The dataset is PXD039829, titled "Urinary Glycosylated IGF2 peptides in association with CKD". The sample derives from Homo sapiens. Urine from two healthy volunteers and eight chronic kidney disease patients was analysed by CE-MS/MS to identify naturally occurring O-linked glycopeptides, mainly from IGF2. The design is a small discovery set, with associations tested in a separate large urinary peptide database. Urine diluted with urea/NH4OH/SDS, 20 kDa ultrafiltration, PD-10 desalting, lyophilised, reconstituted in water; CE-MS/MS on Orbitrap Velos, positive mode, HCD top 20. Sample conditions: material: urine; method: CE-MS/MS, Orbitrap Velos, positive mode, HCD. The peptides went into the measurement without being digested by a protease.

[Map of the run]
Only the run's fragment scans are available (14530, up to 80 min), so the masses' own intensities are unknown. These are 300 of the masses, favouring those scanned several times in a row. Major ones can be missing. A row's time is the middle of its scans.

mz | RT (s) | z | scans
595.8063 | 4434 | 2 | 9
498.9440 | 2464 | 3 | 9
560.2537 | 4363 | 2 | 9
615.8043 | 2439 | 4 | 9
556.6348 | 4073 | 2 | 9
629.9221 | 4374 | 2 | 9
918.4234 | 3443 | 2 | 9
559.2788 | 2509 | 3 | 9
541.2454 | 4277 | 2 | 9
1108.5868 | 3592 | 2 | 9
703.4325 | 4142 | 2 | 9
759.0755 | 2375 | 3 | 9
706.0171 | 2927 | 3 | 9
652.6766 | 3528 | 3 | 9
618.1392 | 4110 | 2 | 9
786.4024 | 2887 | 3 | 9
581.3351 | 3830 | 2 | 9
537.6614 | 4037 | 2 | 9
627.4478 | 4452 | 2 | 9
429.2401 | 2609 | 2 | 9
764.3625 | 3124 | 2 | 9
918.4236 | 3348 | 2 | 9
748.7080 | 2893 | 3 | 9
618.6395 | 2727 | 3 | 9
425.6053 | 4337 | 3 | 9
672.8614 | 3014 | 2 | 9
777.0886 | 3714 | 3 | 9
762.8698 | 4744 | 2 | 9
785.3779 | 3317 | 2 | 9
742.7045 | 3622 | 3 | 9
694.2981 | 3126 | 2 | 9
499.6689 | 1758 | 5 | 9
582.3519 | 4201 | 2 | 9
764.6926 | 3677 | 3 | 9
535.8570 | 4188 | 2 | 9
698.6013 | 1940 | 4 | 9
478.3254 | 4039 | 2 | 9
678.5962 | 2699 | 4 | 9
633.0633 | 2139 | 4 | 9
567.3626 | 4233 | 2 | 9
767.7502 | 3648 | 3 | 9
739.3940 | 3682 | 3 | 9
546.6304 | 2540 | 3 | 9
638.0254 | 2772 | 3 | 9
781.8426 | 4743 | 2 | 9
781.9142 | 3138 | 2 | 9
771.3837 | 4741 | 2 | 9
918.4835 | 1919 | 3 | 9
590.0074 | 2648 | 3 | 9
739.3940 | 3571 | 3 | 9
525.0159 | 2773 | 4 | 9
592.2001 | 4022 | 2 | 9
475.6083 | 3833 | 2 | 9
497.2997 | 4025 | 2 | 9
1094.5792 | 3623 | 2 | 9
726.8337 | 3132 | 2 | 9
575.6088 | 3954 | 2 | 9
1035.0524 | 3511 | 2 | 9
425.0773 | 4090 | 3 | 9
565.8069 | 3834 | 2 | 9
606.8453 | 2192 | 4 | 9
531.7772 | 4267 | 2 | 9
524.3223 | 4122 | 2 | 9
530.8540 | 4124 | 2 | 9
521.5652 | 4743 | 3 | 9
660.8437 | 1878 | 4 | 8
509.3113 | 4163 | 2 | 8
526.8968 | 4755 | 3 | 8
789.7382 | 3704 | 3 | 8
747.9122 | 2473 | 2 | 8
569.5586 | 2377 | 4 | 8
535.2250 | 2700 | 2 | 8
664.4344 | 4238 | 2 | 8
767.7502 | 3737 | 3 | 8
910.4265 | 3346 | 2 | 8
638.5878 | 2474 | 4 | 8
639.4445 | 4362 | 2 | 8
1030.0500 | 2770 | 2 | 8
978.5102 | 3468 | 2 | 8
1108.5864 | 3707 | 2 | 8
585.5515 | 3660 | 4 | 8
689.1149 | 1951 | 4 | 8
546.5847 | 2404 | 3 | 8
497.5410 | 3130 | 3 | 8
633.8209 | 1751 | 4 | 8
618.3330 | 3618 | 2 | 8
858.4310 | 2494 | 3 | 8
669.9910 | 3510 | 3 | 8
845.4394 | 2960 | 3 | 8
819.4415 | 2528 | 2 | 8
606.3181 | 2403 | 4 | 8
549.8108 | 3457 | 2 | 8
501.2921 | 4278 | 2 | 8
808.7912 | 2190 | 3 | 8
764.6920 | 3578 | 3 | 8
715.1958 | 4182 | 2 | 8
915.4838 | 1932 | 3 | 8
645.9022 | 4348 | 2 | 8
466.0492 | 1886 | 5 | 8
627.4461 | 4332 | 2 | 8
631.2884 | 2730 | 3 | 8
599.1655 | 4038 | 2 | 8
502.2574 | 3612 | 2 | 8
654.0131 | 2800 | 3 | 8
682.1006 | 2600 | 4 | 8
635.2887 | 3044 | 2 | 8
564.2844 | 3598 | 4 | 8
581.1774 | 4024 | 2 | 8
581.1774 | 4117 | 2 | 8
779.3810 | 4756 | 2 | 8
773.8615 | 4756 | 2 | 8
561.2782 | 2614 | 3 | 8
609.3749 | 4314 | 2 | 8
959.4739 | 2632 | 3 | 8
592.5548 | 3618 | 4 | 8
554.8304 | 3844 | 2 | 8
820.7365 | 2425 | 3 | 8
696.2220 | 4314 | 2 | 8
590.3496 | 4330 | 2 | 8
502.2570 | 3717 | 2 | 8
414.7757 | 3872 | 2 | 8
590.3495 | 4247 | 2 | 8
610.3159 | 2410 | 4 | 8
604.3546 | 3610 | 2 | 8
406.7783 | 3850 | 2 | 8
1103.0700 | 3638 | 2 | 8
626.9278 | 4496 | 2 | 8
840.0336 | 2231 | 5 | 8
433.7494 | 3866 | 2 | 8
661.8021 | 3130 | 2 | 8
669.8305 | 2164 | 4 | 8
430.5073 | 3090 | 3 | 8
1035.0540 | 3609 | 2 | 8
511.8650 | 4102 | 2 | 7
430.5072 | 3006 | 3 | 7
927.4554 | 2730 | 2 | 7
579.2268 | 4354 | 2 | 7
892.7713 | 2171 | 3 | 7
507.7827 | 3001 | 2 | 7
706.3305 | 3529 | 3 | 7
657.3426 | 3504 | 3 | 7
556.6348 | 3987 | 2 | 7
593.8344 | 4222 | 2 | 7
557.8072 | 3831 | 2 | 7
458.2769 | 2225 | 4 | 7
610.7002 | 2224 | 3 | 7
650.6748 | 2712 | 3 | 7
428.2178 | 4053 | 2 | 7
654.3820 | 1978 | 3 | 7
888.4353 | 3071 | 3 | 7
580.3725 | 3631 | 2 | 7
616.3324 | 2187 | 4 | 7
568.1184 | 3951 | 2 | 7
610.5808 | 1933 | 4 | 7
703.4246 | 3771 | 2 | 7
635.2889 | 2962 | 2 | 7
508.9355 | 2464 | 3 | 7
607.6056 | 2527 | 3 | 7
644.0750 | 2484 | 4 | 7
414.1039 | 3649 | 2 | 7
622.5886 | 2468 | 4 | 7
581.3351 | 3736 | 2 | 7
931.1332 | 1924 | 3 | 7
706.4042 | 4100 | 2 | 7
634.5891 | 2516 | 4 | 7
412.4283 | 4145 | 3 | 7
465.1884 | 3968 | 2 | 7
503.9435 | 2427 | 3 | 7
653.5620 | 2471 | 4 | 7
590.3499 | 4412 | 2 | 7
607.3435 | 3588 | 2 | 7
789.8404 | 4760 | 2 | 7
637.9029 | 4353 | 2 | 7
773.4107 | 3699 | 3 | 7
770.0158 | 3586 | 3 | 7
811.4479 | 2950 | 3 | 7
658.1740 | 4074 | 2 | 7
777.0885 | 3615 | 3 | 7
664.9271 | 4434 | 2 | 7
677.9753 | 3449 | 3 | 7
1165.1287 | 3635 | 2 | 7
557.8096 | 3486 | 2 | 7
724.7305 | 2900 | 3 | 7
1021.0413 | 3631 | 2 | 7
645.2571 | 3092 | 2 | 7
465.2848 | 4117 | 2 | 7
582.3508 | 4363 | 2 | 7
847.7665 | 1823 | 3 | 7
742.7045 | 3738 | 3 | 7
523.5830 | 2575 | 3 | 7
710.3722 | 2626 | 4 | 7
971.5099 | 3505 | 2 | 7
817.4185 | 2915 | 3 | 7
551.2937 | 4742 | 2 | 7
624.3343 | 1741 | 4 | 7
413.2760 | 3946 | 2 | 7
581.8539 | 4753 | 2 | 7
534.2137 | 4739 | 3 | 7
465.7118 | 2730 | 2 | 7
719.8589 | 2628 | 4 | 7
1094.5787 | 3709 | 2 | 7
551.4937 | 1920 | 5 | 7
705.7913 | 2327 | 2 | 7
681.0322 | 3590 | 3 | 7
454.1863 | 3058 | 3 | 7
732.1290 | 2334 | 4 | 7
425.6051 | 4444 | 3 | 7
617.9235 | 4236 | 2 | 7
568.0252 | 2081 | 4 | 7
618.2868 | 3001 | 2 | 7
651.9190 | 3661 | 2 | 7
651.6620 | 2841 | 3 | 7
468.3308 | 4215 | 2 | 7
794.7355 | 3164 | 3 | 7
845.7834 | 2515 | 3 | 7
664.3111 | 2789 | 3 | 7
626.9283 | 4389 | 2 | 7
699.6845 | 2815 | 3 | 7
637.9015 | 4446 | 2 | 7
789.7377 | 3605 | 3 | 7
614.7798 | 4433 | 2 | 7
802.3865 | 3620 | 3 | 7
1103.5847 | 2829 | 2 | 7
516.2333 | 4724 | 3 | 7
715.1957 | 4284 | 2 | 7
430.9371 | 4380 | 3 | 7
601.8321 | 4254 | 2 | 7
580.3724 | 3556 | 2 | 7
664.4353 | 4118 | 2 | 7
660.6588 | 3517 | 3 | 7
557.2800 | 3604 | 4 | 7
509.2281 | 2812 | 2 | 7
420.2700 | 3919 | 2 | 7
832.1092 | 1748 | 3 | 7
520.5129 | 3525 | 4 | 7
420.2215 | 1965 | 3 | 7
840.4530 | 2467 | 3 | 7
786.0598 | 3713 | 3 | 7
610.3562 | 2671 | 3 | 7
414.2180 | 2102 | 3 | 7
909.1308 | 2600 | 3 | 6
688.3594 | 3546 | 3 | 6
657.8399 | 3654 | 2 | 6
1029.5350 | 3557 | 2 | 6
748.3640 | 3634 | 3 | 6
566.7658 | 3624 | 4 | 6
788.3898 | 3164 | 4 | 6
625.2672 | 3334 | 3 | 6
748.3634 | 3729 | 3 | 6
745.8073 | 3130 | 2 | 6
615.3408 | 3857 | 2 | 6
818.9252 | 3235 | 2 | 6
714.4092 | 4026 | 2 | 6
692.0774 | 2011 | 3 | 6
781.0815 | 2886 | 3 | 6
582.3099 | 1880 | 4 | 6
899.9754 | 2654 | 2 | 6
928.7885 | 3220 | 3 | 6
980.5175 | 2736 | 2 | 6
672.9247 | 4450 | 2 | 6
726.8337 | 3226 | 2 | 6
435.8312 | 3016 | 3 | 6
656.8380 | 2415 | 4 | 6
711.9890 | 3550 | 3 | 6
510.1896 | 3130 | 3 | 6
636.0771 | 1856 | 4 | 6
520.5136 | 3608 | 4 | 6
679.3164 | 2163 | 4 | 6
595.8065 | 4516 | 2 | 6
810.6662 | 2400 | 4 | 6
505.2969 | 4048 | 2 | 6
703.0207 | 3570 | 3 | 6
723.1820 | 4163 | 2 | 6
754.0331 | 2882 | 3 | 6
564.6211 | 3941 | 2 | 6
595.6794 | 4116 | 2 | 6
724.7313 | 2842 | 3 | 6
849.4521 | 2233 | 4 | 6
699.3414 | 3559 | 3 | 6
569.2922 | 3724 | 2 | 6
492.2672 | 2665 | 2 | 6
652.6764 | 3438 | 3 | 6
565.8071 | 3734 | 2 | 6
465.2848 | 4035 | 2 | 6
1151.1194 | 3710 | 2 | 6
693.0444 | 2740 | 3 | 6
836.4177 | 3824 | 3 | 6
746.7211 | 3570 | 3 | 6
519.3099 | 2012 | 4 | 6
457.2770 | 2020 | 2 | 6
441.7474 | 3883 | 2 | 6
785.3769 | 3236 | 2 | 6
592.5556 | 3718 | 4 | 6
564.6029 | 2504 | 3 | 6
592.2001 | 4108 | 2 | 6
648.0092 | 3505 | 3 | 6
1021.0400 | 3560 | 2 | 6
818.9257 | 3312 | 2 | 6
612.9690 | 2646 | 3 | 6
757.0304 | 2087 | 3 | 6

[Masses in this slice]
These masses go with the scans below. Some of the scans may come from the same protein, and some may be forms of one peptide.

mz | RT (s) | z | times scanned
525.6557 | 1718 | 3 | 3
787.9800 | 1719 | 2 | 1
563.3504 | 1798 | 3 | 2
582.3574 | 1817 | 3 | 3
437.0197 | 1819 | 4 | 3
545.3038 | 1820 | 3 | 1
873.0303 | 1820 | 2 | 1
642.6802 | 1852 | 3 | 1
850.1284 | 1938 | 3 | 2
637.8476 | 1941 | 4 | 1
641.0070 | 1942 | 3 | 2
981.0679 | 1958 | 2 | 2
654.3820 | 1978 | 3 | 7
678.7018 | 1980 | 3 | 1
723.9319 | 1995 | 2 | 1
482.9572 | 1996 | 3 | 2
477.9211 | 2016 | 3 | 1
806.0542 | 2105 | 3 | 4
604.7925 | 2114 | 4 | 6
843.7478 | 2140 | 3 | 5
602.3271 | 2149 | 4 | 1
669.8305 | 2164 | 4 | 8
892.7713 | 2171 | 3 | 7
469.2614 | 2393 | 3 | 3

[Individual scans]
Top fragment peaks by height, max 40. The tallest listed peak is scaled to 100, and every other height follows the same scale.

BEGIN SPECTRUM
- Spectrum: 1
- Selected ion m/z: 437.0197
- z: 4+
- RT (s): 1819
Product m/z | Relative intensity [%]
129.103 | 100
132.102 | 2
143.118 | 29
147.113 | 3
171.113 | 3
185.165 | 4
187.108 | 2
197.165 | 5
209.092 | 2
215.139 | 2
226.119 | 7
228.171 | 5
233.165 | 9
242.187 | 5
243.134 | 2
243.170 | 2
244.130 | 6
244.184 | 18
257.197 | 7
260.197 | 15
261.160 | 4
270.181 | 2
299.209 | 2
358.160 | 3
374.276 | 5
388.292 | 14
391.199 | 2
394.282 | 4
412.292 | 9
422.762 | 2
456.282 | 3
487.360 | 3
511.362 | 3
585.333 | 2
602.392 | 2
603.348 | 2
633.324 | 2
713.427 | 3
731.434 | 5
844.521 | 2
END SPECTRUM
Identified fragments:
y1 +L 132.102
y2 +K 260.197
y3 +K 388.292
y4 +V 487.360
y4++ 244.184
y5 +D 602.392
y6 +E 731.434
y7 +L 844.521
y7++ 422.762
b2 +GL 171.113
b3 +K 299.209
b4 +L 412.292
b5 +V 511.362
y2-H2O 242.187
y2-NH3 243.170
y6-H2O 713.427
b4-H2O 394.282
a2 143.118
internal LED 358.160
internal DKF 391.199
internal KLVD 456.282
Peptide candidates: {"GLKLVDKFLEDVKKL": "99%"}
Protein: Alpha-1-antitrypsin (SERPINA1, P01009)

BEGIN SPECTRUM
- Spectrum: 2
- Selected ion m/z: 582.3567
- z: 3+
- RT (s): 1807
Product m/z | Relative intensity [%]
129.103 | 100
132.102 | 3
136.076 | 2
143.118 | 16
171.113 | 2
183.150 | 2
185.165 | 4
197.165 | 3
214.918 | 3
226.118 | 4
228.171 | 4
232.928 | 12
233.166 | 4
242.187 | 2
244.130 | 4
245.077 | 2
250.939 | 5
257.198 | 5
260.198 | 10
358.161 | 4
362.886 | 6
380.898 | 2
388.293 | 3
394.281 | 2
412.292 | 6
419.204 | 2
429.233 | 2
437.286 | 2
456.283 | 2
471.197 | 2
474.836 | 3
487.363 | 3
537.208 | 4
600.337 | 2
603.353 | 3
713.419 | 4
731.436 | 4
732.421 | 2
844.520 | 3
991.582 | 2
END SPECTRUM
Same neutral mass as scan 1, in a different charge state and at about the same time. Shared peaks include scan 1's b2, b4, y1, y2, y3, y4, y6 and y7.
Identified fragments:
y1 +L 132.102
y2 +K 260.198
y3 +K 388.293
y4 +V 487.363
y6 +ED 731.436
y7 +L 844.520
y8 +F 991.582
b2 +GL 171.113
b4 +KL 412.292
y2-H2O 242.187
y6-H2O 713.419
b4-H2O 394.281
a2 143.118
internal LED 358.161
internal KLVD 456.283
Peptide candidates: {"GLKLVDKFLEDVKKL": "99%"}
Protein: Alpha-1-antitrypsin (SERPINA1, P01009)

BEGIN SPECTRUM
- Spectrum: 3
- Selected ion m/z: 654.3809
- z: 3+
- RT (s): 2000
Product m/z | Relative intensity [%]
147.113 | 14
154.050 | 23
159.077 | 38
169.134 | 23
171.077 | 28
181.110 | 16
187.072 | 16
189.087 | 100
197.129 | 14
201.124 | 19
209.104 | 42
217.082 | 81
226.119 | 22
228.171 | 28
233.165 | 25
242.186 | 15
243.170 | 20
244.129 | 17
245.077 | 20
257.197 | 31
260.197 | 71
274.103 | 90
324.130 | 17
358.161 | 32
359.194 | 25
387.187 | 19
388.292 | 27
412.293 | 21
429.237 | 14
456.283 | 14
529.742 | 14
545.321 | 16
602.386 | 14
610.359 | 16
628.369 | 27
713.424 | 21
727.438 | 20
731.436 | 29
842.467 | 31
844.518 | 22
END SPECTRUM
Relative to scan 1, this peptide measures about 216.07 Da heavier. Shared peaks include scan 1's y2, y3, y5, y6 and y7. Shifted by that mass: scan 1's b2 to 387.187 (b4 here), b4 to 628.369 (b6 here), b5 to 727.438 (b7 here).
Identified fragments:
y2 +KL 260.197
y3 +K 388.292
y5 +DV 602.386
y6 +E 731.436
y7 +L 844.518
b2 +SE 217.082
b3 +G 274.103
b4 +L 387.187
b6 +KL 628.369
b7 +V 727.438
b8 +D 842.467
y2-H2O 242.186
y2-NH3 243.170
y6-H2O 713.424
b6-H2O 610.359
a2 189.087
a4 359.194
internal EG-CO 159.077
internal EG 187.072
internal VK 228.171
internal DK 244.129
internal ED 245.077
internal KK 257.197
internal LED 358.161
internal GLKL 412.293
internal KLVD 456.283
Peptide candidates: {"SEGLKLVDKFLEDVKKL": "99%"}
Protein: Alpha-1-antitrypsin (SERPINA1, P01009)

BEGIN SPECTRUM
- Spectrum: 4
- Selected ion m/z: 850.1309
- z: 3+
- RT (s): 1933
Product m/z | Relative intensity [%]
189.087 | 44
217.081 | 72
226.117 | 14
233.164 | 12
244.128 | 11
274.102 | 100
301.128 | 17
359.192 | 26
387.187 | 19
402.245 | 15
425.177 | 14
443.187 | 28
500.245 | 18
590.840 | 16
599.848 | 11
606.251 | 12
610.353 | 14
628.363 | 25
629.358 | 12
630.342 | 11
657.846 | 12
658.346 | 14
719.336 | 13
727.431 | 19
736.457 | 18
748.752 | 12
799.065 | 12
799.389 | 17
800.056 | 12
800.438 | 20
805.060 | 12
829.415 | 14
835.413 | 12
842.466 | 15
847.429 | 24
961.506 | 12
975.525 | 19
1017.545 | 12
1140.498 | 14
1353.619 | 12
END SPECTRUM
Against scan 3, this peptide measures about 587.25 Da heavier. Shared peaks include scan 3's b2, b3, b4, b6, b7 and b8. Shifted by that mass: scan 3's y2 to 847.429 (y7 here), y3 to 975.525 (y8 here).
Identified fragments:
y4 443.187
y5 +Y 606.251
y6 +L 719.336
y7 +K 847.429
y8 +K 975.525
y17++ 1017.545
b2 +SE 217.081
b3 +G 274.102
b4 +L 387.187
b6 +KL 628.363
b7 +V 727.431
b8 +D 842.466
y4-H2O 425.177
y7-H2O 829.415
b6-H2O 610.353
a2 189.087
a4 359.192
internal DK 244.128
internal YH 301.128
Peptide candidates: {"SEGLKLVDKFLEDVKKLYHSEA": "99%"}
Protein: Alpha-1-antitrypsin (SERPINA1, P01009)

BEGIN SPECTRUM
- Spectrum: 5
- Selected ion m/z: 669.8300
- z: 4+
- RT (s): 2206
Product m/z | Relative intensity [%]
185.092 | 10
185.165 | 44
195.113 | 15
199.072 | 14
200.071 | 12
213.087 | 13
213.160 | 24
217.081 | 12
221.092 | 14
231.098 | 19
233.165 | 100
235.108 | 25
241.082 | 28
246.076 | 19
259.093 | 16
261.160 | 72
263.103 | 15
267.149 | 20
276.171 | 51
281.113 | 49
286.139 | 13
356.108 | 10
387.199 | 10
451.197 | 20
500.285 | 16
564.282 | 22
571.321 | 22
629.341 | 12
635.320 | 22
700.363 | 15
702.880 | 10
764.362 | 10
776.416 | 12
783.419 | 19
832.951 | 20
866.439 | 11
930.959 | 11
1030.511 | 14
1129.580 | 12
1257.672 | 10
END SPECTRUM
Identified fragments:
y2 +DF 281.113
b2 +IF 261.160
b12++ 783.419
b13++ +V 832.951
y2-H2O 263.103
a2 233.165
Peptide candidates: {"IFFKGKWERPFEVKDTEEEDF": "60%"}
Protein: Alpha-1-antitrypsin (SERPINA1, P01009), if the peptide is right

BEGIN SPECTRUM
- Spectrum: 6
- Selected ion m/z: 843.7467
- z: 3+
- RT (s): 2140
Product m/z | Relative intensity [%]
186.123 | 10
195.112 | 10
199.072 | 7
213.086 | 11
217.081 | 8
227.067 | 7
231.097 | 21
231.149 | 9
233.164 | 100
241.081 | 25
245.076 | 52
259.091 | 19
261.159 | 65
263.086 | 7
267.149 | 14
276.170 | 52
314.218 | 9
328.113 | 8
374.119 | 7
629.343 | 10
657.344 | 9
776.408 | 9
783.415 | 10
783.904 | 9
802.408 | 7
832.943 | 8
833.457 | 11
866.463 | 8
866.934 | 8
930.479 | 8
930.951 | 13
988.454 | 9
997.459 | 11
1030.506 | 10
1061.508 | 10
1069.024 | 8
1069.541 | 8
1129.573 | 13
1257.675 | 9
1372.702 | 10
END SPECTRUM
Identified fragments:
y2 +ED 263.086
y16++ 997.459
y17++ +K 1061.508
b2 +IF 261.159
b12++ 783.415
b13++ +V 832.943
b17++ 1069.541
y2-H2O 245.076
y3-H2O 374.119
y16-H2O++ 988.454
a2 233.164
internal KG 186.123
internal DT-H2O 199.072
internal TE-H2O 213.086
internal DT 217.081
internal TE 231.097
internal EE-H2O 241.081
internal EE 259.091
internal FK 276.170
internal KGK 314.218
Peptide candidates: {"IFFKGKWERPFEVKDTEEED": "90%"}
Protein: Alpha-1-antitrypsin (SERPINA1, P01009)

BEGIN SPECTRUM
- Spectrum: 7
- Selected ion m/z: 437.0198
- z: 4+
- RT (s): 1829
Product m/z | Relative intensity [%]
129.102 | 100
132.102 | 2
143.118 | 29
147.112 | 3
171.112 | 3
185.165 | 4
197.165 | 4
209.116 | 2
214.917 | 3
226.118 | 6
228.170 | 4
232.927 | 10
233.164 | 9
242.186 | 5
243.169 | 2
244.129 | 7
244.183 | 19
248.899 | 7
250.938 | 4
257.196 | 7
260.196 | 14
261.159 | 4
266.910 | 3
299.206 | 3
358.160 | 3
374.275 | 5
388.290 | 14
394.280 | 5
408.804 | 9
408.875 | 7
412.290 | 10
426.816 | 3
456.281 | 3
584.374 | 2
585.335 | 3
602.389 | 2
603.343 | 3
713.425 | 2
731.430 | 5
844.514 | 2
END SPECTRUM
Same precursor as scan 1 and at about the same time. Recurring here: scan 1's b4, y1, y2, y3, y4++, y5, y6 and y7.
Identified fragments:
y1 +L 132.102
y2 +K 260.196
y3 +K 388.290
y4++ +V 244.183
y5 +D 602.389
y6 +E 731.430
y7 +L 844.514
b2 +GL 171.112
b3 +K 299.206
b4 +L 412.290
y2-H2O 242.186
y2-NH3 243.169
y5-H2O 584.374
y6-H2O 713.425
b4-H2O 394.280
a2 143.118
internal LED 358.160
internal KLVD 456.281
Peptide candidates: {"GLKLVDKFLEDVKKL": "99%"}
Protein: Alpha-1-antitrypsin (SERPINA1, P01009)

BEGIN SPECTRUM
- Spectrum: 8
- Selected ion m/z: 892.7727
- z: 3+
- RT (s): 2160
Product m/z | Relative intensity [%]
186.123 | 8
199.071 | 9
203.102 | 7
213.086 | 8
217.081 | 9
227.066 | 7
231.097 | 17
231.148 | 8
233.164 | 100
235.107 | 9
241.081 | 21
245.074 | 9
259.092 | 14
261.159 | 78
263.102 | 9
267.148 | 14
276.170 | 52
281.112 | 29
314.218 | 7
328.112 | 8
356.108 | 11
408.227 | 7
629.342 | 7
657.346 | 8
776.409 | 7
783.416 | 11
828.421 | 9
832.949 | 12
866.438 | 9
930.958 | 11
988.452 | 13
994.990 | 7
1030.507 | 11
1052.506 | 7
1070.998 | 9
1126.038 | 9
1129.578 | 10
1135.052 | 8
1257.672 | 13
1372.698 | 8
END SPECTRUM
Against scan 6, this peptide measures about 147.08 Da heavier. Shared peaks include that scan's b2, b12++ and b13++. Moved by the same mass, divided by the ion's charge: scan 6's y16++ to 1070.998 (y17++ here).
Identified fragments:
y2 +DF 281.112
y17++ 1070.998
b2 +IF 261.159
b3 +F 408.227
b12++ 783.416
b13++ +V 832.949
y2-H2O 263.102
y18-H2O++ 1126.038
a2 233.164
internal KG 186.123
internal DT-H2O 199.071
internal TE-CO 203.102
internal TE-H2O 213.086
internal DT 217.081
internal ED-H2O 227.066
internal TE 231.097
internal EE-H2O 241.081
internal ED 245.074
internal EE 259.092
internal FK 276.170
internal KGK 314.218
Peptide candidates: {"IFFKGKWERPFEVKDTEEEDF": "90%"}
Protein: Alpha-1-antitrypsin (SERPINA1, P01009)

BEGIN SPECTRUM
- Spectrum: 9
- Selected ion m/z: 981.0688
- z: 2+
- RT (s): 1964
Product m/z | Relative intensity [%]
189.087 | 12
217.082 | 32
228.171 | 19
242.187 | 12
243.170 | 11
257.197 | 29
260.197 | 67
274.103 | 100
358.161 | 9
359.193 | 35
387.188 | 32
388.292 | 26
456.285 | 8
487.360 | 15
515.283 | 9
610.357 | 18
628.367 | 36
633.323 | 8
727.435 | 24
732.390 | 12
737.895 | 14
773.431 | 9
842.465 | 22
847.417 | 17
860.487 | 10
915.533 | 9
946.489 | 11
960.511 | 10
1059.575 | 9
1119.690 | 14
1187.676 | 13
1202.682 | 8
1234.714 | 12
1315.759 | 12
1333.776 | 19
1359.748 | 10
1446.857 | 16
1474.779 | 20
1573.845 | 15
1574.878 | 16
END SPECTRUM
The same neutral mass as scan 3, in a different charge state. Recurring here: scan 3's b2, b3, b4, b6, b7, b8, y2 and y3.
Identified fragments:
y2 +KL 260.197
y3 +K 388.292
y4 +V 487.360
y10 1234.714
y11 +V 1333.776
y12 +L 1446.857
b2 +SE 217.082
b3 +G 274.103
b4 +L 387.188
b5 +K 515.283
b6 +L 628.367
b7 +V 727.435
b8 +D 842.465
b12 1359.748
b13 +D 1474.779
b13++ 737.895
b14 +V 1573.845
y2-H2O 242.187
y2-NH3 243.170
y11-H2O 1315.759
b6-H2O 610.357
a2 189.087
a4 359.193
internal VK 228.171
internal KK 257.197
internal LED 358.161
internal KLVD 456.285
Peptide candidates: {"SEGLKLVDKFLEDVKKL": "99%"}
Protein: Alpha-1-antitrypsin (SERPINA1, P01009)

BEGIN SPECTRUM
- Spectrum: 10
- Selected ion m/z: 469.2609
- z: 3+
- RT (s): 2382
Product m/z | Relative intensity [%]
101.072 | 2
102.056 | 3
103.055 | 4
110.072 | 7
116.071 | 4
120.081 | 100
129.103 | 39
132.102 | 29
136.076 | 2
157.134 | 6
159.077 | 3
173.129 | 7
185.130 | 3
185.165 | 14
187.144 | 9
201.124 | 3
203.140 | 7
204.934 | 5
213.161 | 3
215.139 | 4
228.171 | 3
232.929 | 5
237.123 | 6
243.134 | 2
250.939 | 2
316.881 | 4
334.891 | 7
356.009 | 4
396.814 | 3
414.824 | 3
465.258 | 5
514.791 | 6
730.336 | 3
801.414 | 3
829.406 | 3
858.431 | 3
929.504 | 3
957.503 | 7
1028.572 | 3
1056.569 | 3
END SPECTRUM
Identified fragments:
b7 858.431
b8 +V 957.503
y2-H2O 213.161
a8 929.504
immonium E 102.056
immonium F 120.081
Peptide candidates: {"KELDRDTVFALV": "60%"}
Protein: Alpha-1-antitrypsin (SERPINA1, P01009), if the peptide is right

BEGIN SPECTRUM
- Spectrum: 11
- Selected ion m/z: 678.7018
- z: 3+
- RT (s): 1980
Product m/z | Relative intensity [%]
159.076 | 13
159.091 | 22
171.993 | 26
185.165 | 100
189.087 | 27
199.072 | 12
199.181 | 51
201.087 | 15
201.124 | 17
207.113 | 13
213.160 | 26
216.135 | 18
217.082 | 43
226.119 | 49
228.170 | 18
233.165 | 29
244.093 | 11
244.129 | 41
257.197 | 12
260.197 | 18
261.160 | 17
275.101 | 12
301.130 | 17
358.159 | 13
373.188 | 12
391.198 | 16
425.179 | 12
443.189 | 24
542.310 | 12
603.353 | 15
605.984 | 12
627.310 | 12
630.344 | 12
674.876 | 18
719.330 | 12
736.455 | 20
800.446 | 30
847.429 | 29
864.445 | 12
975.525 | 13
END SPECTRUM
Against scan 4, this peptide measures about 514.29 Da lighter. Shared peaks include scan 4's y4, y6, y7 and y8.
Identified fragments:
y4 443.189
y6 +LY 719.330
y7 +K 847.429
y8 +K 975.525
b2 +LV 213.160
b5 +DKF 603.353
y2-H2O 201.087
y4-H2O 425.179
a2 185.165
internal LED 358.159
internal DKF 391.198
internal KLYH 542.310
Peptide candidates: {"LVDKFLEDVKKLYHSEA": "90%"}
Protein: Alpha-1-antitrypsin (SERPINA1, P01009)

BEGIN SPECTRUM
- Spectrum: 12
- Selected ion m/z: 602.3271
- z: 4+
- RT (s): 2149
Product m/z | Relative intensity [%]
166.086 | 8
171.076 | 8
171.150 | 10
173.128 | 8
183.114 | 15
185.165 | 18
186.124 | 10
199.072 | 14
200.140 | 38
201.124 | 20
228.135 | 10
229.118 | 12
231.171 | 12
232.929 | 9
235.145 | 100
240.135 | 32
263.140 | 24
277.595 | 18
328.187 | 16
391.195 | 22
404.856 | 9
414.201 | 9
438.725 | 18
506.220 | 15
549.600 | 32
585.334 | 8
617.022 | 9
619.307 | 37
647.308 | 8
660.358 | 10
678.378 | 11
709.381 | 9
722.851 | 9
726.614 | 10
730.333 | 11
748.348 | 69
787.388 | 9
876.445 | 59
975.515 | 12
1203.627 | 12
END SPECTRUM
Identified fragments:
y3 +RDT 391.195
y4 +D 506.220
y5 +L 619.307
y6 +E 748.348
y7 +K 876.445
y7++ 438.725
y8 +V 975.515
y10 +DL 1203.627
b2 +YV 263.140
y6-H2O 730.333
a2 235.145
internal KG 186.124
internal VE-CO 201.124
internal VE 229.118
internal IVD 328.187
Peptide candidates: {"YVEKGTQGKIVDLVKELDRDT": "90%"}
Protein: Alpha-1-antitrypsin (SERPINA1, P01009)

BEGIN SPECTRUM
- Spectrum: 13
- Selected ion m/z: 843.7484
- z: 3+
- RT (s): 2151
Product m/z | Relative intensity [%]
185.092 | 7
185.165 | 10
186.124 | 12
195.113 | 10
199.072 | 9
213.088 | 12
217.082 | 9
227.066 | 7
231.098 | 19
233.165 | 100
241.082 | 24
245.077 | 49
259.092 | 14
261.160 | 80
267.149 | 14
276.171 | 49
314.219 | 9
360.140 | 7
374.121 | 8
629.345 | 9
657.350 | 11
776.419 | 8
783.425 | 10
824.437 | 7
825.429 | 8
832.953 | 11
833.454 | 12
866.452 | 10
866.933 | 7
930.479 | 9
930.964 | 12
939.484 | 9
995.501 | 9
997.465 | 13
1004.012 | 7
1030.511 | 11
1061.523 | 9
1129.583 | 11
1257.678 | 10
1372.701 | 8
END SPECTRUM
The same precursor as scan 6 and at about the same time. Recurring here: that scan's b2, b12++, b13++, y16++ and y17++.
Identified fragments:
y16++ 997.465
y17++ +K 1061.523
b2 +IF 261.160
b12++ 783.425
b13++ +V 832.953
y2-H2O 245.077
y3-H2O 374.121
b13-NH3++ 824.437
a2 233.165
internal KG 186.124
internal DT-H2O 199.072
internal TE-H2O 213.088
internal DT 217.082
internal TE 231.098
internal EE-H2O 241.082
internal EE 259.092
internal FK 276.171
internal KGK 314.219
internal TEE 360.140
b13++ isotope 833.454
Peptide candidates: {"IFFKGKWERPFEVKDTEEED": "90%"}
Protein: Alpha-1-antitrypsin (SERPINA1, P01009)

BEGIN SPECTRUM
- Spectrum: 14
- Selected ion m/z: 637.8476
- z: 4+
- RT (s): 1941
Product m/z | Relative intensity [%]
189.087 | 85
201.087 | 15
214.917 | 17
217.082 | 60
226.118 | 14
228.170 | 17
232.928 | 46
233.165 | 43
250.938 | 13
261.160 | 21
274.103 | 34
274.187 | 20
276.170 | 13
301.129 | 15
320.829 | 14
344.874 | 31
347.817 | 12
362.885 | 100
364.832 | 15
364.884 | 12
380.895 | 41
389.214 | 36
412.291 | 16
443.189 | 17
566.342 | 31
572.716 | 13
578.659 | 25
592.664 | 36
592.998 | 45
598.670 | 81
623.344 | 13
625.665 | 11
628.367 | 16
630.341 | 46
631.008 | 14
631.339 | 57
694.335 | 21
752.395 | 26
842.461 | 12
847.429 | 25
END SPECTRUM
Same neutral mass as scan 4, at another charge and at about the same time. Shared peaks include that scan's b2, b3, b6, b8, y4 and y7.
Identified fragments:
y4 443.189
y7 +KLY 847.429
b2 +SE 217.082
b3 +G 274.103
b6 +LKL 628.367
b8 +VD 842.461
y2-H2O 201.087
a2 189.087
internal GLKL 412.291
Peptide candidates: {"SEGLKLVDKFLEDVKKLYHSEA": "90%"}
Protein: Alpha-1-antitrypsin (SERPINA1, P01009)

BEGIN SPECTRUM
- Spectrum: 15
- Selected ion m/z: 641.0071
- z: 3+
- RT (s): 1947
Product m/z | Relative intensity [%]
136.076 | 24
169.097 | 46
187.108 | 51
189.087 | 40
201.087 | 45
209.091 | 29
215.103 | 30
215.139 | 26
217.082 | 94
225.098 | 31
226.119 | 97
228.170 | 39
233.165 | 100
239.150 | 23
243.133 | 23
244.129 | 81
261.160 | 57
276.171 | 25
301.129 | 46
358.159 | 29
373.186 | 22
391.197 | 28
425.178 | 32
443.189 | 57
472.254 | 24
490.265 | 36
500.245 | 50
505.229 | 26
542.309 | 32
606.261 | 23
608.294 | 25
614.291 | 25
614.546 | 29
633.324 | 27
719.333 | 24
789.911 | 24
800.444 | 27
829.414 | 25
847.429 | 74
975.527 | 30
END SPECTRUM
Against scan 11, this peptide measures about 113.08 Da lighter. Recurring here: scan 11's y4, y6 and y8. Moved by the same mass: scan 11's b5 to 490.265 (b4 here).
Identified fragments:
y4 443.189
y5 +Y 606.261
y6 +L 719.333
y8 +KK 975.527
y13++ 789.911
b2 +VD 215.103
b4 +KF 490.265
b7 +LED 847.429
y2-H2O 201.087
y4-H2O 425.178
b4-H2O 472.254
b7-H2O 829.414
a2 187.108
internal LED 358.159
internal DKF 391.197
internal FLED 505.229
internal KLYH 542.309
immonium Y 136.076
Peptide candidates: {"VDKFLEDVKKLYHSEA": "99%"}
Protein: Alpha-1-antitrypsin (SERPINA1, P01009)

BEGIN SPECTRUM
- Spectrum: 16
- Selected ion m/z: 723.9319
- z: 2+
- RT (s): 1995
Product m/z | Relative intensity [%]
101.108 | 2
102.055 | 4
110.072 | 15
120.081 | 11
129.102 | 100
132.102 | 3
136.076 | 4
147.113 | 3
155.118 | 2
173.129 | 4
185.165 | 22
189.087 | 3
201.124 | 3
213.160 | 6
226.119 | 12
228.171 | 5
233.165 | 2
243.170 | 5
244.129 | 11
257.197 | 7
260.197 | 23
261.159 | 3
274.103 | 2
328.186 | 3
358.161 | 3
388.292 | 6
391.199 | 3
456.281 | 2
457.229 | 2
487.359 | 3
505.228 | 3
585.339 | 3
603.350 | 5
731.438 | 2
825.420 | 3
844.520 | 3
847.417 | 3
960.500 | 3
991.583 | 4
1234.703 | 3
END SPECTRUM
Against scan 2, this peptide measures about 298.20 Da lighter. Shared peaks include that scan's y1, y2, y3, y4, y7 and y8.
Identified fragments:
y1 +L 132.102
y2 +K 260.197
y3 +K 388.292
y4 +V 487.359
y7 +LED 844.520
y8 +F 991.583
y10 +DK 1234.703
b2 +LV 213.160
b3 +D 328.186
b4 +K 456.281
b5 +F 603.350
b8 +LED 960.500
y2-NH3 243.170
b5-H2O 585.339
a2 185.165
internal LED 358.161
internal DKF 391.199
internal LEDV 457.229
internal FLED 505.228
immonium K 101.108
immonium E 102.055
immonium F 120.081
Peptide candidates: {"LVDKFLEDVKKL": "99%"}
Protein: Alpha-1-antitrypsin (SERPINA1, P01009)

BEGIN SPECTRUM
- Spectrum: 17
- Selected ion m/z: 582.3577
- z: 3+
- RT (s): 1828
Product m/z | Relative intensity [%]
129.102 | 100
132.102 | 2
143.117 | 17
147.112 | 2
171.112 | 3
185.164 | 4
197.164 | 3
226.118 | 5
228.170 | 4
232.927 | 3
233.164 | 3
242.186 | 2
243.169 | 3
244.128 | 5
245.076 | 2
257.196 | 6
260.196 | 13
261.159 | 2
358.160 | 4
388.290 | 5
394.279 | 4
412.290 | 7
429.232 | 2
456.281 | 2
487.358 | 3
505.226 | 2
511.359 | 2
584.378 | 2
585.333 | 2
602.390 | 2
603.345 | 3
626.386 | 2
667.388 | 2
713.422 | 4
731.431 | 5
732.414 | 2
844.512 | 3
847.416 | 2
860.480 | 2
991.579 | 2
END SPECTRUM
The same neutral mass as scan 7, at another charge and at about the same time. Shared peaks include that scan's b2, b4, y1, y2, y3, y5, y6 and y7.
Identified fragments:
y1 +L 132.102
y2 +K 260.196
y3 +K 388.290
y4 +V 487.358
y5 +D 602.390
y6 +E 731.431
y7 +L 844.512
y8 +F 991.579
y11++ +VDK 667.388
b2 +GL 171.112
b4 +KL 412.290
b5 +V 511.359
b6 +D 626.386
y2-H2O 242.186
y2-NH3 243.169
y5-H2O 584.378
y6-H2O 713.422
b4-H2O 394.279
a2 143.117
internal LED 358.160
internal KLVD 456.281
internal FLED 505.226
Peptide candidates: {"GLKLVDKFLEDVKKL": "99%"}
Protein: Alpha-1-antitrypsin (SERPINA1, P01009)

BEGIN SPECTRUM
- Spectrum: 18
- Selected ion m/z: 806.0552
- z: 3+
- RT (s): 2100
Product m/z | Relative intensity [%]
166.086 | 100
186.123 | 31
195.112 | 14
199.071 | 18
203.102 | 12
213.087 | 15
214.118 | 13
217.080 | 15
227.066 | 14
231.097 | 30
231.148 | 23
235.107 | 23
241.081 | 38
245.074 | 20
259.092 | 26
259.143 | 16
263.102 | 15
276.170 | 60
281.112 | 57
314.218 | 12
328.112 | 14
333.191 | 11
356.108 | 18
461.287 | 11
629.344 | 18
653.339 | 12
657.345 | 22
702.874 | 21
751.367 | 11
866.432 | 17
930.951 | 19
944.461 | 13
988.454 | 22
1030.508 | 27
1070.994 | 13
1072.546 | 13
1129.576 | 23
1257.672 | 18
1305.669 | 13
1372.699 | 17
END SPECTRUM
Relative to scan 8, the neutral mass is about 260.15 Da lighter. The peaks in common include scan 8's y2 and y17++. Shifted by that mass, divided by the ion's charge: scan 8's b12++ to 653.339 (b10++ here), b13++ to 702.874 (b11++ here).
Identified fragments:
y1 +F 166.086
y2 +D 281.112
y17++ 1070.994
b2 +FK 276.170
b3 +G 333.191
b4 +K 461.287
b4++ 231.148
b10 1305.669
b10++ 653.339
b11++ +V 702.874
y2-H2O 263.102
b2-NH3 259.143
internal KG 186.123
internal DT-H2O 199.071
internal TE-CO 203.102
internal TE-H2O 213.087
internal DT 217.080
internal ED-H2O 227.066
internal TE 231.097
internal EE-H2O 241.081
internal ED 245.074
internal EE 259.092
internal KGK 314.218
Peptide candidates: {"FKGKWERPFEVKDTEEEDF": "90%"}
Protein: Alpha-1-antitrypsin (SERPINA1, P01009)

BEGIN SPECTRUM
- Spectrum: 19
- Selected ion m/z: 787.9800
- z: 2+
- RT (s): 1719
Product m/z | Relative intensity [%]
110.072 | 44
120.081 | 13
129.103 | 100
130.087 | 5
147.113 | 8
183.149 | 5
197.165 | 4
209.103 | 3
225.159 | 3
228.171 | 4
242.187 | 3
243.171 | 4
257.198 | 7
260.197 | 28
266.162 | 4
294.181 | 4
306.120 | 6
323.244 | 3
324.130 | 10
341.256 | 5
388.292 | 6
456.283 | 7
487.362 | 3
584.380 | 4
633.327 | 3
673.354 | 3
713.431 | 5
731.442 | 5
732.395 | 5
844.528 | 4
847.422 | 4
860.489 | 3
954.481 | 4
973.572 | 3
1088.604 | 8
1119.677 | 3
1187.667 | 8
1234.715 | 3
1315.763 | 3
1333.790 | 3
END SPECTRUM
Compared with scan 16, this peptide measures about 128.10 Da heavier. Shared peaks include scan 16's y2, y3, y4 and y10. Moved by the same mass: that scan's b2 to 341.256 (b3 here), b3 to 456.283 (b4 here), b4 to 584.380 (b5 here), b5 to 731.442 (b6 here), b8 to 1088.604 (b9 here).
Identified fragments:
y2 +KL 260.197
y3 +K 388.292
y4 +V 487.362
y9 1119.677
y10 +D 1234.715
y11 +V 1333.790
b2 +KL 242.187
b3 +V 341.256
b4 +D 456.283
b5 +K 584.380
b6 +F 731.442
b7 +L 844.528
b8 +E 973.572
b9 +D 1088.604
b10 +V 1187.667
b11 +K 1315.763
y2-NH3 243.171
b2-NH3 225.159
b3-H2O 323.244
b6-H2O 713.431
immonium F 120.081
Peptide candidates: {"KLVDKFLEDVKKL": "99%"}
Protein: Alpha-1-antitrypsin (SERPINA1, P01009)

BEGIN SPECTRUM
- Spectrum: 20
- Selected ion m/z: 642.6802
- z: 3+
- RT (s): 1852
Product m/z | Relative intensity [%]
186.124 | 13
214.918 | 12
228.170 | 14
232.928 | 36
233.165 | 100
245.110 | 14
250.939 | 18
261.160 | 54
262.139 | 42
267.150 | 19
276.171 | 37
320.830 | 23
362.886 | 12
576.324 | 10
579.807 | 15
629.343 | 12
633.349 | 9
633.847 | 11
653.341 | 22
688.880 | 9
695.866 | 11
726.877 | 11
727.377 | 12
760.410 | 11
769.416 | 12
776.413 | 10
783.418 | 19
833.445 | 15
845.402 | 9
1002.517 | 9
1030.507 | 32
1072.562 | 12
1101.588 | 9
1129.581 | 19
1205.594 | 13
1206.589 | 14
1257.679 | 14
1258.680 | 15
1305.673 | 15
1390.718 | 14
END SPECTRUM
Relative to scan 6, this peptide measures about 603.20 Da lighter. Recurring here: that scan's b2 and b12++. Shifted by that mass, divided by the ion's charge: scan 6's y16++ to 695.866 (y11++ here).
Identified fragments:
y2 +KD 262.139
y9 1205.594
y11 +GK 1390.718
y11++ 695.866
y13++ +FK 833.445
b2 +IF 261.160
b12++ 783.418
y2-NH3 245.110
b5-NH3 576.324
a2 233.165
y9 isotope 1206.589
Peptide candidates: {"IFFKGKWERPFEVKD": "90%"}
Protein: Alpha-1-antitrypsin (SERPINA1, P01009)

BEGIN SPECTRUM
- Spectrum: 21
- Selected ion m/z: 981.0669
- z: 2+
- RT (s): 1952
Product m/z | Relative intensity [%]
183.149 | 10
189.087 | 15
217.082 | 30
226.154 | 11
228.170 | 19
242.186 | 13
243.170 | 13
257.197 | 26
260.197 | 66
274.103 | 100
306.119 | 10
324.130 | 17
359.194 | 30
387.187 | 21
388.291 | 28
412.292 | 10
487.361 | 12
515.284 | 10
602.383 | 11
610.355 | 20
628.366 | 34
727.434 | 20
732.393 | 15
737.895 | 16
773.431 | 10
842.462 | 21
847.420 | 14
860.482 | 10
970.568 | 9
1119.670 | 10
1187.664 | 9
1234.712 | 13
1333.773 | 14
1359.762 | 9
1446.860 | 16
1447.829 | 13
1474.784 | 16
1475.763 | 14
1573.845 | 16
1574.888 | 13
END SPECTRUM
Same neutral mass as scan 3, at another charge. Recurring here: that scan's b3, b4, b6, b7, b8, y2, y3 and y5.
Identified fragments:
y2 +KL 260.197
y3 +K 388.291
y4 +V 487.361
y5 +D 602.383
y9 1119.670
y10 +D 1234.712
y11 +V 1333.773
y12 +L 1446.860
b2 +SE 217.082
b3 +G 274.103
b4 +L 387.187
b5 +K 515.284
b6 +L 628.366
b7 +V 727.434
b8 +D 842.462
b9 +K 970.568
b12 +FLE 1359.762
b13 +D 1474.784
b13++ 737.895
b14 +V 1573.845
y2-H2O 242.186
y2-NH3 243.170
b6-H2O 610.355
a2 189.087
a4 359.194
internal VK 228.170
internal KK 257.197
internal GLKL 412.292
Peptide candidates: {"SEGLKLVDKFLEDVKKL": "99%"}
Protein: Alpha-1-antitrypsin (SERPINA1, P01009)

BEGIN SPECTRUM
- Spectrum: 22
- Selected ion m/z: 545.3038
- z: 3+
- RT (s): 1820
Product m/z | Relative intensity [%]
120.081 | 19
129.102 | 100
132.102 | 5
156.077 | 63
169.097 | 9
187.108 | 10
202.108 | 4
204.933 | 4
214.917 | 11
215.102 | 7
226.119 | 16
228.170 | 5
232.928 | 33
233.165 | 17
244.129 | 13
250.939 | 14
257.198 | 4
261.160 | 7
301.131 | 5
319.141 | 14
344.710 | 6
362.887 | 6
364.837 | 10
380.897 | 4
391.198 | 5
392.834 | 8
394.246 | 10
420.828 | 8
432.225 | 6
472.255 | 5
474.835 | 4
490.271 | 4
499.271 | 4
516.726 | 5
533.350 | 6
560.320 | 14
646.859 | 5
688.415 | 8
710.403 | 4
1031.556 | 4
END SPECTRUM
Relative to scan 15, the neutral mass is about 287.11 Da lighter. Shared peaks include that scan's b2 and b4. Moved by the same mass: scan 15's y4 to 156.077 (y1 here), y6 to 432.225 (y3 here), y8 to 688.415 (y5 here).
Identified fragments:
y1 +H 156.077
y2 +Y 319.141
y3 +L 432.225
y4 +K 560.320
y5 +K 688.415
y5++ 344.710
y6++ +V 394.246
y8 +ED 1031.556
y11++ +KFL 710.403
b2 +VD 215.102
b4 +KF 490.271
y2-H2O 301.131
b4-H2O 472.255
a2 187.108
internal DKF 391.198
immonium F 120.081
Peptide candidates: {"VDKFLEDVKKLYH": "99%"}
Protein: Alpha-1-antitrypsin (SERPINA1, P01009)

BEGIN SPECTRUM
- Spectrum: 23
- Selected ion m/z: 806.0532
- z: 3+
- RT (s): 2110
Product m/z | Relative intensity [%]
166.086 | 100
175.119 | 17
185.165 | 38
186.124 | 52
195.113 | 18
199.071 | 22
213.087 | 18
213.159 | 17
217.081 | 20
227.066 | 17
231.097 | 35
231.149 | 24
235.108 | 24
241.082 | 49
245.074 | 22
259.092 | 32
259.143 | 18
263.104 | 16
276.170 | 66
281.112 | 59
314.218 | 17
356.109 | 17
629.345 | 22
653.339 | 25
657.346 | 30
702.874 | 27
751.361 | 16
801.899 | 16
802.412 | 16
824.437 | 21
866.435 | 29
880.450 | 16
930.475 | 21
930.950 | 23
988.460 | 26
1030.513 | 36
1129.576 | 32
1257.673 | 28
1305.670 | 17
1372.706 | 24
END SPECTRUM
Same precursor as scan 18 and at about the same time. Shared peaks include scan 18's b2, b4++, b10, b10++, b11++, y1 and y2.
Identified fragments:
y1 +F 166.086
y2 +D 281.112
b2 +FK 276.170
b4++ +GK 231.149
b10 1305.670
b10++ 653.339
b11++ +V 702.874
b13++ +KD 824.437
y2-H2O 263.104
b2-NH3 259.143
b15-H2O++ 930.475
internal KG 186.124
internal DT-H2O 199.071
internal TE-H2O 213.087
internal DT 217.081
internal TE 231.097
internal EE-H2O 241.082
internal EE 259.092
internal KGK 314.218
Peptide candidates: {"FKGKWERPFEVKDTEEEDF": "90%"}
Protein: Alpha-1-antitrypsin (SERPINA1, P01009)

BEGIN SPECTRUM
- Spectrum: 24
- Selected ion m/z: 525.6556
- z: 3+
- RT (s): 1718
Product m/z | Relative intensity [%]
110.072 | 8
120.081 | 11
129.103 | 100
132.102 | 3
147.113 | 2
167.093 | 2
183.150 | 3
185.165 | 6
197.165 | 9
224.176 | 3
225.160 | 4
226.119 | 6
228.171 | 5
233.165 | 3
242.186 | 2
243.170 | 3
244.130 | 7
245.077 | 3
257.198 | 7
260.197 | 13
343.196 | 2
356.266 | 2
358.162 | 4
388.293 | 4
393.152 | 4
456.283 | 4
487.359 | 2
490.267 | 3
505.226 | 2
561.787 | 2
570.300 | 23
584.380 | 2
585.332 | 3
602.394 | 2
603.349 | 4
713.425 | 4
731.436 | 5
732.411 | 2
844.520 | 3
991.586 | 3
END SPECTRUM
Same neutral mass as scan 19, in a different charge state and at about the same time. Shared peaks include that scan's b2, b4, b5, y2, y3 and y4.
Identified fragments:
y1 +L 132.102
y2 +K 260.197
y3 +K 388.293
y4 +V 487.359
y5 +D 602.394
y8 +FLE 991.586
b2 +KL 242.186
b4 +VD 456.283
b5 +K 584.380
y2-NH3 243.170
b2-H2O 224.176
b2-NH3 225.160
b10-H2O++ 585.332
internal VDK 343.196
internal VKK 356.266
internal LED 358.162
internal VDKF 490.267
immonium F 120.081
Peptide candidates: {"KLVDKFLEDVKKL": "99%"}
Protein: Alpha-1-antitrypsin (SERPINA1, P01009)

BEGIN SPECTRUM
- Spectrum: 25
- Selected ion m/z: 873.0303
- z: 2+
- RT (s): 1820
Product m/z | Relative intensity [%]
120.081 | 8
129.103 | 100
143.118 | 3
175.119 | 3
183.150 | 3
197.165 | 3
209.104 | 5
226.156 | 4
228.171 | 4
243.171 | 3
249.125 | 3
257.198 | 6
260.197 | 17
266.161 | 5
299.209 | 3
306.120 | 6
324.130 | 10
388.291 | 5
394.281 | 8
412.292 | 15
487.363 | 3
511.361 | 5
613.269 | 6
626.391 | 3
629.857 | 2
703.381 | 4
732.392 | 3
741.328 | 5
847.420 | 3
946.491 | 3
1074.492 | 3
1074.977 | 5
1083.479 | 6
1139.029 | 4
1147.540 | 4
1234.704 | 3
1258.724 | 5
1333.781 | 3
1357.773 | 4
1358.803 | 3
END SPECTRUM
Same neutral mass as scan 2, in a different charge state and at about the same time. Shared peaks include that scan's b4, y2, y3 and y4.
Identified fragments:
y2 +KL 260.197
y3 +K 388.291
y4 +V 487.363
y10 1234.704
y11 +V 1333.781
b3 +GLK 299.209
b4 +L 412.292
b5 +V 511.361
b6 +D 626.391
b11 1258.724
b11++ 629.857
b12 +V 1357.773
y2-NH3 243.171
b4-H2O 394.281
a2 143.118
immonium F 120.081
Peptide candidates: {"GLKLVDKFLEDVKKL": "99%"}
Protein: Alpha-1-antitrypsin (SERPINA1, P01009)

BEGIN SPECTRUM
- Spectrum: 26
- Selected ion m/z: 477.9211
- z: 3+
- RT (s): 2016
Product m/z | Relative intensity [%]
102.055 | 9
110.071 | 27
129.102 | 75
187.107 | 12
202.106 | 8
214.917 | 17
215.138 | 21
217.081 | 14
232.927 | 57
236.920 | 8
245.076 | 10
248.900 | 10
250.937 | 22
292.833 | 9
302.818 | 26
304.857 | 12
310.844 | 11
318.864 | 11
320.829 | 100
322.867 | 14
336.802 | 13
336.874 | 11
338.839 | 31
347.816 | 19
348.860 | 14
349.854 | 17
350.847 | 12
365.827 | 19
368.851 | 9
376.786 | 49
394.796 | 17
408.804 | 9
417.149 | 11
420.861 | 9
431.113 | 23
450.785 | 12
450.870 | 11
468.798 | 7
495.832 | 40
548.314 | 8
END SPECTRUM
Identified fragments:
a2 215.138
immonium E 102.055
immonium H 110.071
Peptide candidates: {"LEDVKKLYHSEA": "60%"}
Protein: Alpha-1-antitrypsin (SERPINA1, P01009), if the peptide is right

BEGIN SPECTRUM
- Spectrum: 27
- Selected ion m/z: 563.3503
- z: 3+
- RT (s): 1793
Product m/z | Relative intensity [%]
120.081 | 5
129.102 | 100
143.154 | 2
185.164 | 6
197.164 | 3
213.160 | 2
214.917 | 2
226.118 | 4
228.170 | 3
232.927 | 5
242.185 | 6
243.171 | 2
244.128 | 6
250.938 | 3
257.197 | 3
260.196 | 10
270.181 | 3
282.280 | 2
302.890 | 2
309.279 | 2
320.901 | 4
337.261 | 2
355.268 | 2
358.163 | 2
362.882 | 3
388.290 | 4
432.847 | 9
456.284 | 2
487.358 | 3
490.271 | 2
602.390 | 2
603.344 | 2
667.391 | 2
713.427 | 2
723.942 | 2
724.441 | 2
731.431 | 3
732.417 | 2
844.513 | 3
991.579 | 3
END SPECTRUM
Relative to scan 25, this peptide measures about 57.02 Da lighter. The peaks in common include scan 25's y2, y3 and y4. Moved by the same mass: scan 25's b3 to 242.185 (b2 here), b4 to 355.268 (b3 here).
Identified fragments:
y2 +KL 260.196
y3 +K 388.290
y4 +V 487.358
y5 +D 602.390
y6 +E 731.431
y8 +FL 991.579
y11++ +VDK 667.391
b2 +LK 242.185
b3 +L 355.268
y2-NH3 243.171
b3-H2O 337.261
p++ 844.513
immonium F 120.081
Peptide candidates: {"LKLVDKFLEDVKKL": "99%"}
Protein: Alpha-1-antitrypsin (SERPINA1, P01009)

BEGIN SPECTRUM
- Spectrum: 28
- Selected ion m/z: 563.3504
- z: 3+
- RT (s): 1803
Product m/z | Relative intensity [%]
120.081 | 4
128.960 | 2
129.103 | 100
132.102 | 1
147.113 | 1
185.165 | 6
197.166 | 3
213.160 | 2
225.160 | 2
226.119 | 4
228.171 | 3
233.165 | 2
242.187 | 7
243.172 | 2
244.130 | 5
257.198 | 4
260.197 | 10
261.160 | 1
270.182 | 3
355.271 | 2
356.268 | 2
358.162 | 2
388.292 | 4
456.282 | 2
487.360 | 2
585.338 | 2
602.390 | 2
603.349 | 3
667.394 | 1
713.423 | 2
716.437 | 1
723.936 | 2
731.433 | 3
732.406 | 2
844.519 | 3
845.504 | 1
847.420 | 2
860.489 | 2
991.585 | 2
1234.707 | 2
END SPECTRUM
The same precursor as scan 27 and at about the same time. Shared peaks include that scan's b3, y2, y3, y4, y5, y6, y8 and y11++.
Identified fragments:
y1 +L 132.102
y2 +K 260.197
y3 +K 388.292
y4 +V 487.360
y5 +D 602.390
y6 +E 731.433
y8 +FL 991.585
y10 +DK 1234.707
y11++ +V 667.394
y12++ +L 723.936
b2 +LK 242.187
b3 +L 355.271
y2-NH3 243.172
y6-H2O 713.423
b2-NH3 225.160
p++ 844.519
internal VKK 356.268
internal LED 358.162
internal KLVD 456.282
immonium F 120.081
Peptide candidates: {"LKLVDKFLEDVKKL": "99%"}
Protein: Alpha-1-antitrypsin (SERPINA1, P01009)

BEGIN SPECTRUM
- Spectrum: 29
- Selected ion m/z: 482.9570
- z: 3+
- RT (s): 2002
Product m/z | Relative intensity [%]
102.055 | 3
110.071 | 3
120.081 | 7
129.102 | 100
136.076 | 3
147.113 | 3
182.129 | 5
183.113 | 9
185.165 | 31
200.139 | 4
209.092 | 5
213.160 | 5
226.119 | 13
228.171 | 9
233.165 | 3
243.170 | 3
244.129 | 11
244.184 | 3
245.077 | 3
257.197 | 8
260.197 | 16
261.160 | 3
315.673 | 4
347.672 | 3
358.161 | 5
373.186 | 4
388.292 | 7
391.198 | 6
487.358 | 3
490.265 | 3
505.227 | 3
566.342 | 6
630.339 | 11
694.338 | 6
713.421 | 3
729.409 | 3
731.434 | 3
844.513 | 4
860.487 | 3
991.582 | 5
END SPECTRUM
The same neutral mass as scan 16, at another charge and at about the same time. The peaks in common include scan 16's b2, y2, y3, y4, y7 and y8.
Identified fragments:
y2 +KL 260.197
y3 +K 388.292
y4 +V 487.358
y4++ 244.184
y6 +ED 731.434
y7 +L 844.513
y8 +F 991.582
b2 +LV 213.160
y2-NH3 243.170
y6-H2O 713.421
a2 185.165
internal LED 358.161
internal DKF 391.198
internal VDKF 490.265
internal FLED 505.227
immonium E 102.055
immonium F 120.081
Peptide candidates: {"LVDKFLEDVKKL": "99%"}
Protein: Alpha-1-antitrypsin (SERPINA1, P01009)

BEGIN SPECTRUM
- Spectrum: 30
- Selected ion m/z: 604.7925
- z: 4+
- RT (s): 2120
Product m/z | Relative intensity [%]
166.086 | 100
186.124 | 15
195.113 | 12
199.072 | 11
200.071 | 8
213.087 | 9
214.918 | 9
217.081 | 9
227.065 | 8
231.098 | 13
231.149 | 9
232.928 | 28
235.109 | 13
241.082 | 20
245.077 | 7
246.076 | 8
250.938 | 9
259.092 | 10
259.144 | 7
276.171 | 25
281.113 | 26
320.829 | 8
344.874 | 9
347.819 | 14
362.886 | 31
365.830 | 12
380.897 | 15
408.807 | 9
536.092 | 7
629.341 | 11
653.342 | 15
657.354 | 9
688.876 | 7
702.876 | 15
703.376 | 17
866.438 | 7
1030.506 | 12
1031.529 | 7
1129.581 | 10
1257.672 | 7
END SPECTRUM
The same neutral mass as scan 18, in a different charge state and at about the same time. Recurring here: scan 18's b2, b4++, b10++, b11++, y1 and y2.
Identified fragments:
y1 +F 166.086
y2 +D 281.113
b2 +FK 276.171
b4++ +GK 231.149
b10++ 653.342
b11++ +V 702.876
b2-NH3 259.144
b11++ isotope 703.376
Peptide candidates: {"FKGKWERPFEVKDTEEEDF": "90%"}
Protein: Alpha-1-antitrypsin (SERPINA1, P01009)

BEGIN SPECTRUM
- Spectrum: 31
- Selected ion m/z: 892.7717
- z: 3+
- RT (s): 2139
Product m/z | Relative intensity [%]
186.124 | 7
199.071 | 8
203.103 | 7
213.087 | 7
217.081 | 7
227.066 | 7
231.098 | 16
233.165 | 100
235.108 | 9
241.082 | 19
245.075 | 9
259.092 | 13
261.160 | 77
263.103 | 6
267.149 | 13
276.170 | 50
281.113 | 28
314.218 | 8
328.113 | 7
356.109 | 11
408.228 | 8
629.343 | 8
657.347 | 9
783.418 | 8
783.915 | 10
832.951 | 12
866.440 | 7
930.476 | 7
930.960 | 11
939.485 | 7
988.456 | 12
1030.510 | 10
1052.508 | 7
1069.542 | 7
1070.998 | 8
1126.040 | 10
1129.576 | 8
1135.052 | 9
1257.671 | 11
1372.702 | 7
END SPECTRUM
Same precursor as scan 8 and at about the same time. Recurring here: scan 8's b2, b3, b12++, b13++, y2 and y17++.
Identified fragments:
y2 +DF 281.113
y17++ 1070.998
y18++ +K 1135.052
b2 +IF 261.160
b3 +F 408.228
b12++ 783.418
b13++ +V 832.951
y2-H2O 263.103
y18-H2O++ 1126.040
a2 233.165
internal KG 186.124
internal DT-H2O 199.071
internal TE-CO 203.103
internal TE-H2O 213.087
internal DT 217.081
internal ED-H2O 227.066
internal TE 231.098
internal EE-H2O 241.082
internal ED 245.075
internal EE 259.092
internal FK 276.170
internal KGK 314.218
b12++ isotope 783.915
Peptide candidates: {"IFFKGKWERPFEVKDTEEEDF": "90%"}
Protein: Alpha-1-antitrypsin (SERPINA1, P01009)

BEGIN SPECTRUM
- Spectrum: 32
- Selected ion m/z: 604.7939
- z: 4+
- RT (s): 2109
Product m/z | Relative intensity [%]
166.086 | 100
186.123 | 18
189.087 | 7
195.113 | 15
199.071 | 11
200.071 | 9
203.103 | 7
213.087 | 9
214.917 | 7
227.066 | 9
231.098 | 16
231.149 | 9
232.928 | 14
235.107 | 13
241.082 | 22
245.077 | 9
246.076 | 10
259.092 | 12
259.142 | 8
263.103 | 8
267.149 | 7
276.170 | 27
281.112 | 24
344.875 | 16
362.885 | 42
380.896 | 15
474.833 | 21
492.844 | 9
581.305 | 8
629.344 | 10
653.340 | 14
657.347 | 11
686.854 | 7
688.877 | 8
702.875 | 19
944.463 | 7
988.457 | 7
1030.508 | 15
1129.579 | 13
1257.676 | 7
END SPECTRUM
The same neutral mass as scan 18, at another charge and at about the same time. Shared peaks include that scan's b2, b4++, b10++, b11++, y1 and y2.
Identified fragments:
y1 +F 166.086
y2 +D 281.112
b2 +FK 276.170
b4++ +GK 231.149
b10++ 653.340
b11++ +V 702.875
y2-H2O 263.103
b2-NH3 259.142
Peptide candidates: {"FKGKWERPFEVKDTEEEDF": "90%"}
Protein: Alpha-1-antitrypsin (SERPINA1, P01009)

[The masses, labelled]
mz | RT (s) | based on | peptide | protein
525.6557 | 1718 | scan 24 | KLVDKFLEDVKKL | SERPINA1
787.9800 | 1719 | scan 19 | KLVDKFLEDVKKL | SERPINA1
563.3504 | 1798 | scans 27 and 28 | LKLVDKFLEDVKKL | SERPINA1
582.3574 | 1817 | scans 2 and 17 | GLKLVDKFLEDVKKL | SERPINA1
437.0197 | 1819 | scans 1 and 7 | GLKLVDKFLEDVKKL | SERPINA1
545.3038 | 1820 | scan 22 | VDKFLEDVKKLYH | SERPINA1
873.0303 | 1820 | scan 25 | GLKLVDKFLEDVKKL | SERPINA1
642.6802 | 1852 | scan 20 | IFFKGKWERPFEVKD | SERPINA1
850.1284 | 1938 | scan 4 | SEGLKLVDKFLEDVKKLYHSEA | SERPINA1
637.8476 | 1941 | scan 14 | SEGLKLVDKFLEDVKKLYHSEA | SERPINA1
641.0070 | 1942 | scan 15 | VDKFLEDVKKLYHSEA | SERPINA1
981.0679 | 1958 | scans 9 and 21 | SEGLKLVDKFLEDVKKL | SERPINA1
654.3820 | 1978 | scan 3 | SEGLKLVDKFLEDVKKL | SERPINA1
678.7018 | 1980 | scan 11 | LVDKFLEDVKKLYHSEA | SERPINA1
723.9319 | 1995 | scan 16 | LVDKFLEDVKKL | SERPINA1
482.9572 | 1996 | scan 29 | LVDKFLEDVKKL | SERPINA1
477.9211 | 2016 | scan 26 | LEDVKKLYHSEA (uncertain) | SERPINA1, if the peptide is right
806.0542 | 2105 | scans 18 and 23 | FKGKWERPFEVKDTEEEDF | SERPINA1
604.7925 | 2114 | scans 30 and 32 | FKGKWERPFEVKDTEEEDF | SERPINA1
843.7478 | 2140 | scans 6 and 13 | IFFKGKWERPFEVKDTEEED | SERPINA1
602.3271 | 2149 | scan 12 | YVEKGTQGKIVDLVKELDRDT | SERPINA1
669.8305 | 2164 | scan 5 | IFFKGKWERPFEVKDTEEEDF (uncertain) | SERPINA1, if the peptide is right
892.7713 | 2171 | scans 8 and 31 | IFFKGKWERPFEVKDTEEEDF | SERPINA1
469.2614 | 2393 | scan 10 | KELDRDTVFALV (uncertain) | SERPINA1, if the peptide is right

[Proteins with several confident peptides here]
- Scans 1, 2, 3, 4, 6, 7, 8, 9, 11, 12, 13, 14, 15, 16, 17, 18, 19, 20, 21, 22, 23, 24, 25, 27, 28, 29, 30, 31 and 32: 14 peptides of Alpha-1-antitrypsin (SERPINA1, P01009). These scans cover residues 145-166, 184-204 and 212-232 of its 418 residues. Scans 5, 10 and 26 may belong here too.